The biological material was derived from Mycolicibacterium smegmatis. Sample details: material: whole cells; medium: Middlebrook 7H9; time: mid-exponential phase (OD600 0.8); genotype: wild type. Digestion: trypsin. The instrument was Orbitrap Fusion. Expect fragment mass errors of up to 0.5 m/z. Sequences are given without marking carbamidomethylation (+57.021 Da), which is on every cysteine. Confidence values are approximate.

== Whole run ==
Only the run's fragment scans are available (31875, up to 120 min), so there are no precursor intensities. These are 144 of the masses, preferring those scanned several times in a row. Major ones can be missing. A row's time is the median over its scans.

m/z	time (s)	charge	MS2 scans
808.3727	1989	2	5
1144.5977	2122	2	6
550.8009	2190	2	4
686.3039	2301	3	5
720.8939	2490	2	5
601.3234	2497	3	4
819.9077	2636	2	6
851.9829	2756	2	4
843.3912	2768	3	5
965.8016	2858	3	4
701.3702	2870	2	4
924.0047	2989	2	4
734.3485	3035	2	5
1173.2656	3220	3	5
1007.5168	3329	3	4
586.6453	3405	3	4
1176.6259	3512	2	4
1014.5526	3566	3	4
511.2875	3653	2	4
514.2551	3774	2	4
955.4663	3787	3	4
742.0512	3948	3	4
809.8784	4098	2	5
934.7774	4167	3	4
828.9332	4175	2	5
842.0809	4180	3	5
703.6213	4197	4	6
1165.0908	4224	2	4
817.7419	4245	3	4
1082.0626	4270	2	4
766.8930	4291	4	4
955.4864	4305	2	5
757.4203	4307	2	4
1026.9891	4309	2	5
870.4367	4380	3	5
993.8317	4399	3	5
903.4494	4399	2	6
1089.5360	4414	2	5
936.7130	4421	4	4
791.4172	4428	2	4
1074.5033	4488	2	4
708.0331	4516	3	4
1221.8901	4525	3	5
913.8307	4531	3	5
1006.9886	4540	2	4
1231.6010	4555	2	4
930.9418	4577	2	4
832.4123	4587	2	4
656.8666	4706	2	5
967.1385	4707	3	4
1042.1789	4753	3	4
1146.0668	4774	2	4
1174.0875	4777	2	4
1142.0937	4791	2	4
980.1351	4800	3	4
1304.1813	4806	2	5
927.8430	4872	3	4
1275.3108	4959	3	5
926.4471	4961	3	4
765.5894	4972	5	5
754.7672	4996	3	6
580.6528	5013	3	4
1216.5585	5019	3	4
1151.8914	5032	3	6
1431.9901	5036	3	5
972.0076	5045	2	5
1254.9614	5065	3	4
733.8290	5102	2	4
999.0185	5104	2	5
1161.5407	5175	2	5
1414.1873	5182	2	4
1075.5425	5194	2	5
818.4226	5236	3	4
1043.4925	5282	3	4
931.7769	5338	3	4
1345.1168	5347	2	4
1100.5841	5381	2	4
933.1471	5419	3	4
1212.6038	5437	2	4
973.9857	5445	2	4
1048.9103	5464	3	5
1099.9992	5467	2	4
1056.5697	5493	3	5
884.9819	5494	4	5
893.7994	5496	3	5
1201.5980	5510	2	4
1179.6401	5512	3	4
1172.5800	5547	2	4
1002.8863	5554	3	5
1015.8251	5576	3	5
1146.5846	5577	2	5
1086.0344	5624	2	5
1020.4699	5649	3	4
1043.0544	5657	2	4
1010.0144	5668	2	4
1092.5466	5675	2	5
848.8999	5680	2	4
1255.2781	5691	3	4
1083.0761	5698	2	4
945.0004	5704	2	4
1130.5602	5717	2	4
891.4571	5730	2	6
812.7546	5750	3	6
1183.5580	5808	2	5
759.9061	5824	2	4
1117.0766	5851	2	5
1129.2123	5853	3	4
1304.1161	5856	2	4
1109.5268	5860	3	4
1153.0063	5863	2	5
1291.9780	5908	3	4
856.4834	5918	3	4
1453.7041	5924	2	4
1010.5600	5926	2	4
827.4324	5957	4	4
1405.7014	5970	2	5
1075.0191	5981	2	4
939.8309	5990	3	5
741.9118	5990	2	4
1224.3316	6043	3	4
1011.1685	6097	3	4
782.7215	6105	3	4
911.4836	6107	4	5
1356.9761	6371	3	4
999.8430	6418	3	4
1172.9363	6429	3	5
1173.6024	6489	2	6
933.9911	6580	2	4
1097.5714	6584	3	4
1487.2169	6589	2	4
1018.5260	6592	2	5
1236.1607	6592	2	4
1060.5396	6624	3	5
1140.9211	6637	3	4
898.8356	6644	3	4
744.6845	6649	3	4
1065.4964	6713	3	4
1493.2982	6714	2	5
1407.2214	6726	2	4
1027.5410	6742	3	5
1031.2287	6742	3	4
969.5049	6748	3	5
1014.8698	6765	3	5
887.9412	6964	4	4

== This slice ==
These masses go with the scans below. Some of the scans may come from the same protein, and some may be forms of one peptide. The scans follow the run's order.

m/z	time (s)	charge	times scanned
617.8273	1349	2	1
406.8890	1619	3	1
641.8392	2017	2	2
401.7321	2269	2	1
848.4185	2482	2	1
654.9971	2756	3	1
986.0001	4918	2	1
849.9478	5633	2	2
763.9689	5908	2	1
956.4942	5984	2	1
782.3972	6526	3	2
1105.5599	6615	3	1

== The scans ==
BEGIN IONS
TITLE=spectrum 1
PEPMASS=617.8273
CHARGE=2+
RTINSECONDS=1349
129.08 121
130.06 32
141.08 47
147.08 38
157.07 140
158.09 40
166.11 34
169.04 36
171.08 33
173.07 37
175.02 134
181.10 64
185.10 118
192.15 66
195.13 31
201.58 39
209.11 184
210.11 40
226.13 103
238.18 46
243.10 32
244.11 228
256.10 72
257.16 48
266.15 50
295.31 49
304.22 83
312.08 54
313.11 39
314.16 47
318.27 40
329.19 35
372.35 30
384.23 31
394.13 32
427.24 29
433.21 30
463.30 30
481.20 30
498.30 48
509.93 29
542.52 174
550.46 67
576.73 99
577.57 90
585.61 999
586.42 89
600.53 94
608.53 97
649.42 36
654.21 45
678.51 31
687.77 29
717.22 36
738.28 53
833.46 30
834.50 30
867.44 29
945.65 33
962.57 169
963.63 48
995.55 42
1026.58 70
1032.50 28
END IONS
Ranking:
- AHGAGVIAM(+15.99)VHR (prob. 0.90)
Peak assignments: 175.02 is y1 | 312.08 is y2 | 1026.58 is y10 | 209.11 is b2 | 266.15 is b3 | 157.07 is y1-H2O | 181.10 is a2 | 238.18 is a3 | 649.42 is a8 | 1032.50 is a11

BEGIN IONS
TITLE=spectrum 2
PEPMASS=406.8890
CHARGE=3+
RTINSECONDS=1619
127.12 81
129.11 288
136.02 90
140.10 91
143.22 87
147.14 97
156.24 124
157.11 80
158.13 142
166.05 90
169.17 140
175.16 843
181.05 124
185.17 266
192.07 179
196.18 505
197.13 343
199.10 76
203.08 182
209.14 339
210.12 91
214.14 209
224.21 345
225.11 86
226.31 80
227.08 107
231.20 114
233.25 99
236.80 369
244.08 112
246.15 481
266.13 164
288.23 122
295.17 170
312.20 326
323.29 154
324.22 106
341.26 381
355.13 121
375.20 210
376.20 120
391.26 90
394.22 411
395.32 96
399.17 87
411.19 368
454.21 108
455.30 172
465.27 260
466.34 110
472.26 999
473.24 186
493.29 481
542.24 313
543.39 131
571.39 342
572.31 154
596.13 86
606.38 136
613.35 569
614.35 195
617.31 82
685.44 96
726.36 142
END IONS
Compared with scan 1, the neutral mass is about 15.99 Da lighter. The peaks in common include scan 1's b2, b3, y1 and y2.
Ranking:
- AHGAGVIAMVHR (prob. 0.99)
Peak assignments: 175.16 is y1 | 312.20 is y2 | 411.19 is y3 | 542.24 is y4 | 613.35 is y5 | 726.36 is y6 | 209.14 is b2 | 266.13 is b3 | 169.17 is b4++ | 394.22 is b5 | 493.29 is b6 | 606.38 is b7 | 454.21 is b10++ | 158.13 is y1-NH3 | 395.32 is b5 isotope | 543.39 is y4 isotope | 614.35 is y5 isotope

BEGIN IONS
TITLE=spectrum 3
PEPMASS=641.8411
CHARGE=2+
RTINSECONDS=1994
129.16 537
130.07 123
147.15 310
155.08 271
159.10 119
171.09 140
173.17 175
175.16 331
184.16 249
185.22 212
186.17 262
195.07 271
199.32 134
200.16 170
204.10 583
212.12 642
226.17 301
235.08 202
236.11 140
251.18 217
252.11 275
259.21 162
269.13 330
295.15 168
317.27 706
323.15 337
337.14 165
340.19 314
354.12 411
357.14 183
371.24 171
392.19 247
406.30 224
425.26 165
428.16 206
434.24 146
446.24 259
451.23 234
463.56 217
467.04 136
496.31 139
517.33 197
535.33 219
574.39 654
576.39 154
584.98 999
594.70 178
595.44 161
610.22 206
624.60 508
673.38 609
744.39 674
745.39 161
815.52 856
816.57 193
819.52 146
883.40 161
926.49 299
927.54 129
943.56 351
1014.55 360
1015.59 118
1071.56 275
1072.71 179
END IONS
Ranking:
- NPGAQAAVGAELGK (prob. 0.99)
Peak assignments: 147.15 is y1 | 204.10 is y2 | 317.27 is y3 | 446.24 is y4 | 517.33 is y5 | 574.39 is y6 | 673.38 is y7 | 744.39 is y8 | 815.52 is y9 | 943.56 is y10 | 1014.55 is y11 | 1071.56 is y12 | 584.98 is y13++ | 212.12 is b2 | 269.13 is b3 | 340.19 is b4 | 610.22 is b7 | 129.16 is y1-H2O | 186.17 is y2-H2O | 926.49 is y10-NH3 | 195.07 is b2-NH3 | 251.18 is b3-H2O | 252.11 is b3-NH3 | 323.15 is b4-NH3 | 451.23 is b5-NH3 | 819.52 is b10-H2O | 184.16 is a2 | 745.39 is y8 isotope | 816.57 is y9 isotope | 927.54 is y10-NH3 isotope | 1015.59 is y11 isotope | 1072.71 is y12 isotope

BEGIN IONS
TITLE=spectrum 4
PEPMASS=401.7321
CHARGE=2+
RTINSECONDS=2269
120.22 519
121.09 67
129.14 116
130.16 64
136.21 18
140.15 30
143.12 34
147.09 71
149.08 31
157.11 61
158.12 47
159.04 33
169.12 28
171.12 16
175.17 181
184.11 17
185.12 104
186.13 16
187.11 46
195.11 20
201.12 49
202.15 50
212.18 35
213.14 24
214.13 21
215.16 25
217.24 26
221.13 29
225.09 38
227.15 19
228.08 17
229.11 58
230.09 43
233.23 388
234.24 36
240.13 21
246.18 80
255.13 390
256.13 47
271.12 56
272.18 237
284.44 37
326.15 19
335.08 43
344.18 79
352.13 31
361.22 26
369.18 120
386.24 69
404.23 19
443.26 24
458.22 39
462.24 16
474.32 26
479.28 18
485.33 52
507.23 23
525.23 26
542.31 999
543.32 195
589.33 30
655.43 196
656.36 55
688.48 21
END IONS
Ranking:
- FLGVNPR (prob. 0.99)
Peak assignments: 175.17 is y1 | 272.18 is y2 | 386.24 is y3 | 485.33 is y4 | 542.31 is y5 | 655.43 is y6 | 157.11 is y1-H2O | 255.13 is y2-NH3 | 369.18 is y3-NH3 | 233.23 is a2 | 543.32 is y5 isotope | 656.36 is y6 isotope

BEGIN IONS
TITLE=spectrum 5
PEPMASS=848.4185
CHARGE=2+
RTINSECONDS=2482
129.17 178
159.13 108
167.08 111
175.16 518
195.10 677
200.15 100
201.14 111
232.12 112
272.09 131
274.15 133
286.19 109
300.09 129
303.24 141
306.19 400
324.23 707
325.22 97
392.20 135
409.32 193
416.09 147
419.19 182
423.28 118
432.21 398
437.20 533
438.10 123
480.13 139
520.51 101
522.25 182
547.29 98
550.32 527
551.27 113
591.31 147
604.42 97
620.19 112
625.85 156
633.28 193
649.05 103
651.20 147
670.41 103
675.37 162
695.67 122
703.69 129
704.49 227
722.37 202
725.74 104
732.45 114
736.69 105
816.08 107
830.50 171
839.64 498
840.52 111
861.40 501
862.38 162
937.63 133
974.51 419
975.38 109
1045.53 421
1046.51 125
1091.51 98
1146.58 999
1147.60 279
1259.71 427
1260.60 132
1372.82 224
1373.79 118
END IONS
Ranking:
- HGELLTAIGEQDQER (prob. 0.99)
Peak assignments: 175.16 is y1 | 432.21 is y3 | 547.29 is y4 | 675.37 is y5 | 861.40 is y7 | 974.51 is y8 | 1045.53 is y9 | 1146.58 is y10 | 1259.71 is y11 | 1372.82 is y12 | 195.10 is b2 | 324.23 is b3 | 437.20 is b4 | 550.32 is b5 | 722.37 is b7 | 286.19 is y2-H2O | 306.19 is b3-H2O | 419.19 is b4-H2O | 633.28 is b6-H2O | 704.49 is b7-H2O | 167.08 is a2 | 522.25 is a5 | 409.32 is a4 or b8-H2O++ | 839.64 is precursor-H2O++ | 438.10 is b4 isotope | 551.27 is b5 isotope | 862.38 is y7 isotope | 975.38 is y8 isotope | 1046.51 is y9 isotope | 1147.60 is y10 isotope | 1260.60 is y11 isotope | 1373.79 is y12 isotope

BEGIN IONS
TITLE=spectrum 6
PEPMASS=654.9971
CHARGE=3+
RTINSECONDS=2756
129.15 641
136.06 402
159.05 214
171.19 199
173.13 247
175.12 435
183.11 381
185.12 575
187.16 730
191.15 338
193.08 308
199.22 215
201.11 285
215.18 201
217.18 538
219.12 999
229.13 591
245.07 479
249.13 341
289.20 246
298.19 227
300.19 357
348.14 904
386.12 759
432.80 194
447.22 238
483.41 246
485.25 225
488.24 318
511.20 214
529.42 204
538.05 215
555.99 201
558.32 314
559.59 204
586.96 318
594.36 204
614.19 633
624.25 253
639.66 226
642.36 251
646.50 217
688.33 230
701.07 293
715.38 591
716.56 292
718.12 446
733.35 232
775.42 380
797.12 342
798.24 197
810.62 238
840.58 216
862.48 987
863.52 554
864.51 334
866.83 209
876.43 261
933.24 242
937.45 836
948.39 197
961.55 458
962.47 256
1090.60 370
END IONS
Ranking:
- LDAAGTPFKEGTSAELAER (prob. 0.99)
Peak assignments: 175.12 is y1 | 488.24 is y4 | 688.33 is y6 | 775.42 is y7 | 876.43 is y8 | 718.12 is y13++ | 797.12 is y15++ | 229.13 is b2 | 300.19 is b3 | 529.42 is b6 | 511.20 is b6-H2O | 201.11 is a2

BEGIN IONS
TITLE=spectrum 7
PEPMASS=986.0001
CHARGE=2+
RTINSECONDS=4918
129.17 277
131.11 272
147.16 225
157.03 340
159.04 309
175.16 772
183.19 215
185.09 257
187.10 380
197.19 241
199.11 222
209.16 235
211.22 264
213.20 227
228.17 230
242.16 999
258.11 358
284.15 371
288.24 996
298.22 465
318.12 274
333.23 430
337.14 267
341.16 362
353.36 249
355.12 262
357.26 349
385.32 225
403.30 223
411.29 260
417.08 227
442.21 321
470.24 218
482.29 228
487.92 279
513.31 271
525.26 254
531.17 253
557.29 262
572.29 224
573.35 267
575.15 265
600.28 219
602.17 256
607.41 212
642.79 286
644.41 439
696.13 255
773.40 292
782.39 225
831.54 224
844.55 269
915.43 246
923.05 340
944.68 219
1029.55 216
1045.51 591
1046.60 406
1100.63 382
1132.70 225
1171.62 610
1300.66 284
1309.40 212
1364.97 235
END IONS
Ranking:
- LQVSGWEAANAAELQDIR (prob. 0.99)
Peak assignments: 175.16 is y1 | 288.24 is y2 | 403.30 is y3 | 531.17 is y4 | 644.41 is y5 | 773.40 is y6 | 844.55 is y7 | 915.43 is y8 | 1029.55 is y9 | 1100.63 is y10 | 1171.62 is y11 | 1300.66 is y12 | 242.16 is b2 | 341.16 is b3 | 157.03 is y1-H2O | 385.32 is y3-H2O | 513.31 is y4-H2O | 411.29 is b4-NH3 | 782.39 is b7-H2O | 159.04 is imm. W

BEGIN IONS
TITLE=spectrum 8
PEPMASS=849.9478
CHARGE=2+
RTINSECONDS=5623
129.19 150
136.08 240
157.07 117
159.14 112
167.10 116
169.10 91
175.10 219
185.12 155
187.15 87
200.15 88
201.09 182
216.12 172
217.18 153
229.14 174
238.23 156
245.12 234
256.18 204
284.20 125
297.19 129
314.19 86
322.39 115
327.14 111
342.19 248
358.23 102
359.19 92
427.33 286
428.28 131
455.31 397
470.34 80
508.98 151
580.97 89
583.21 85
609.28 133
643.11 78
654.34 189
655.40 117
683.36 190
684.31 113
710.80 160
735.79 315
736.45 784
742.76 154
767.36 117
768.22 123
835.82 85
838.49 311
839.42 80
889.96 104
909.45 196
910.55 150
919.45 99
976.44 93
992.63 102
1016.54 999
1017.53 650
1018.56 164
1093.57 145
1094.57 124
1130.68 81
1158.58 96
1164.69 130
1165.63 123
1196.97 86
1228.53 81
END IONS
Ranking:
- LDPPFIPGMEVAGTVR (prob. 0.90)
Peak assignments: 175.10 is y1 | 919.45 is y9 | 1016.54 is y10 | 508.98 is y10++ | 735.79 is y14++ | 229.14 is b2 | 683.36 is b6 | 157.07 is y1-H2O | 256.18 is y2-H2O | 358.23 is y3-NH3 | 201.09 is a2 | 1017.53 is y10 isotope

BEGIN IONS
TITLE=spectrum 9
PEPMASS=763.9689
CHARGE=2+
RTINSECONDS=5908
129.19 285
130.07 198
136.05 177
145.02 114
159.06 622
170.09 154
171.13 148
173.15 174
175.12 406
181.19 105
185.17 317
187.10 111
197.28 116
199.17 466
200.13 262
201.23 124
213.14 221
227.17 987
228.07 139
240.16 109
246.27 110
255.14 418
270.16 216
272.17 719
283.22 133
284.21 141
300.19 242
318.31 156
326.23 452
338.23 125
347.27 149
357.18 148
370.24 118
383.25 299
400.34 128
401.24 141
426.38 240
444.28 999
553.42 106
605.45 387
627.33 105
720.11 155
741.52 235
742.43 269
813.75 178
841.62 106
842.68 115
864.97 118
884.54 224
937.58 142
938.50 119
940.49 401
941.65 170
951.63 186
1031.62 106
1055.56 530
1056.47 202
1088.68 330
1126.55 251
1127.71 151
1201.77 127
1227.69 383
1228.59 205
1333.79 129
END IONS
Ranking:
- LLVIGFAAGAGIPTVK (prob. 0.99)
Peak assignments: 246.27 is y2 | 347.27 is y3 | 444.28 is y4 | 742.43 is y8 | 884.54 is y10 | 1031.62 is y11 | 1088.68 is y12 | 1201.77 is y13 | 227.17 is b2 | 326.23 is b3 | 129.19 is y1-H2O | 199.17 is a2

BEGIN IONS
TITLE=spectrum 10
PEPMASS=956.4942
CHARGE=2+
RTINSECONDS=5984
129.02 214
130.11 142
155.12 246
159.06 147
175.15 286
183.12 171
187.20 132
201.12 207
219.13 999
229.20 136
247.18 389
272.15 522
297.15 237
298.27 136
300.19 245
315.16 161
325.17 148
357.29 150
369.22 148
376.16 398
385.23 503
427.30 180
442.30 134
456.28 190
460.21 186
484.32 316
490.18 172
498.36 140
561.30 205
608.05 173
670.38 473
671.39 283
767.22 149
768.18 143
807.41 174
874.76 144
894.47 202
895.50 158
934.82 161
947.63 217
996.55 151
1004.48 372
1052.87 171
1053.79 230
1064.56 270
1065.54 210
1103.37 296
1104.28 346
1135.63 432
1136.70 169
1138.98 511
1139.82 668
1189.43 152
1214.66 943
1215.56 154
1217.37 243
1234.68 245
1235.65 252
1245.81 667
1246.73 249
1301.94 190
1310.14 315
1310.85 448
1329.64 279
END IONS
Ranking:
- GVDLVVDPIGGPAFDDAVR (prob. 0.99)
Peak assignments: 175.15 is y1 | 460.21 is y4 | 1004.48 is y10 | 1214.66 is y12 | 608.05 is y12++ | 1329.64 is y13 | 272.15 is b3 | 385.23 is b4 | 484.32 is b5 | 442.30 is y4-H2O | 357.29 is a4 | 456.28 is a5 | 670.38 is a7 | 1215.56 is y12 isotope

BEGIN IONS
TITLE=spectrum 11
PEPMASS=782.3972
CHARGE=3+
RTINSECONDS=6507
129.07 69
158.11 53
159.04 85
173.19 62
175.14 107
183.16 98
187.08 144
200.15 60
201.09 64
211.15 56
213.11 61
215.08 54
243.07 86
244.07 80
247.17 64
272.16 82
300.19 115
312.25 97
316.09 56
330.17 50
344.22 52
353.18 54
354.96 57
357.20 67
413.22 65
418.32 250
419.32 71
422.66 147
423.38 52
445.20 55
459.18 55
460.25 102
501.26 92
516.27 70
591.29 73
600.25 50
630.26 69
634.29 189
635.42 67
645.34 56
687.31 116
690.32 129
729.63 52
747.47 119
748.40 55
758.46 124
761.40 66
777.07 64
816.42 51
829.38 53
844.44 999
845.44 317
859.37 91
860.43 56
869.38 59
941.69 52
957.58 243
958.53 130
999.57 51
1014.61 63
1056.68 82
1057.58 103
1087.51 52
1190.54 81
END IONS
Ranking:
- AGAEDFVSGLGADVVLPLTDGWR (prob. 0.99)
Peak assignments: 175.14 is y1 | 418.32 is y3 | 634.29 is y5 | 747.47 is y6 | 844.44 is y7 | 422.66 is y7++ | 957.58 is y8 | 1056.68 is y9 | 129.07 is b2 | 200.15 is b3 | 591.29 is b6 | 690.32 is b7 | 1190.54 is b13 | 645.34 is b14++ | 158.11 is y1-NH3 | 344.22 is y2-NH3 | 516.27 is y4-NH3 | 816.42 is b9-H2O | 1057.58 is b12-H2O | 159.04 is imm. W | 419.32 is y3 isotope | 635.42 is y5 isotope | 748.40 is y6 isotope | 845.44 is y7 isotope | 958.53 is y8 isotope

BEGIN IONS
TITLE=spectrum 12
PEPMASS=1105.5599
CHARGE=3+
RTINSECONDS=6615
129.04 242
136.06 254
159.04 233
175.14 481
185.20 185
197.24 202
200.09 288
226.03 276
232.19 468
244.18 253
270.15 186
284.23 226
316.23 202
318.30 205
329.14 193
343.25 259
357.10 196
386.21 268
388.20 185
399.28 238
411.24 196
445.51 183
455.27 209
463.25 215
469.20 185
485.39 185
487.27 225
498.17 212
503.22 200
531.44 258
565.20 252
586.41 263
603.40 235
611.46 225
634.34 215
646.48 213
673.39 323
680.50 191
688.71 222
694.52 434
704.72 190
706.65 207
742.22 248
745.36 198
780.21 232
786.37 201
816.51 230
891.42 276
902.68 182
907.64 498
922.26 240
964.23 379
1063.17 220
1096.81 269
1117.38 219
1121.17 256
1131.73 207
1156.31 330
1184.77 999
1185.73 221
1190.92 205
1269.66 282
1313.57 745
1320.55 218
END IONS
Against scan 11, the neutral mass is about 969.49 Da heavier. The peaks in common include that scan's b2, b3 and y1. Moved by the same mass, divided by the ion's charge: scan 11's y7++ to 907.64 (y17++ here).
Ranking:
- AGAEDFVSGLGADVVLPLTDGWRDAVLAATDGR (prob. 0.90)
Peak assignments: 175.14 is y1 | 232.19 is y2 | 694.52 is y13++ | 907.64 is y17++ | 964.23 is y18++ | 1156.31 is y22++ | 1184.77 is y23++ | 1269.66 is y25++ | 1313.57 is y26++ | 129.04 is b2 | 200.09 is b3 | 329.14 is b4 | 1063.17 is y20++ or y31+++ | 159.04 is imm. W

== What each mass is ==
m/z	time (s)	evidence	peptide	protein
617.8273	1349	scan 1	AHGAGVIAM(+15.99)VHR	Oxidoreductase, zinc-binding dehydrogenase family protein (A0QNM5)
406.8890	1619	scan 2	AHGAGVIAMVHR	Oxidoreductase, zinc-binding dehydrogenase family protein (A0QNM5)
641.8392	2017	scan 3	NPGAQAAVGAELGK	Oxidoreductase, zinc-binding dehydrogenase family protein (A0QNM5)
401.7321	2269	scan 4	FLGVNPR	Biphenyl-2,3-diol 1,2-dioxygenase (A0R522)
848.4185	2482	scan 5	HGELLTAIGEQDQER	Transcriptional regulator, GntR family protein (A0QZC9)
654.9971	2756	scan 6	LDAAGTPFKEGTSAELAER	Biphenyl-2,3-diol 1,2-dioxygenase (A0R522)
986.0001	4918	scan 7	LQVSGWEAANAAELQDIR	Biphenyl-2,3-diol 1,2-dioxygenase (A0R522)
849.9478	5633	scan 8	LDPPFIPGMEVAGTVR	Oxidoreductase, zinc-binding dehydrogenase family protein (A0QNM5)
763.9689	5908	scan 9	LLVIGFAAGAGIPTVK	Oxidoreductase, zinc-binding dehydrogenase family protein (A0QNM5)
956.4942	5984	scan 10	GVDLVVDPIGGPAFDDAVR	Oxidoreductase, zinc-binding dehydrogenase family protein (A0QNM5)
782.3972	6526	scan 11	AGAEDFVSGLGADVVLPLTDGWR	Oxidoreductase, zinc-binding dehydrogenase family protein (A0QNM5)
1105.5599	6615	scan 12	AGAEDFVSGLGADVVLPLTDGWRDAVLAATDGR	Oxidoreductase, zinc-binding dehydrogenase family protein (A0QNM5)

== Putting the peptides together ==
- Scans 1, 2, 3, 8, 9, 10, 11 and 12: 7 peptides of Oxidoreductase, zinc-binding dehydrogenase family protein (MSMEG_0097, A0QNM5). These scans cover residues 54-69, 160-223, 231-246 and 269-282 of its 321 residues.
- Scans 4, 6 and 7: 3 peptides of Biphenyl-2,3-diol 1,2-dioxygenase (MSMEG_6036, A0R522). These scans cover residues 61-78, 81-99 and 192-198 of its 299 residues.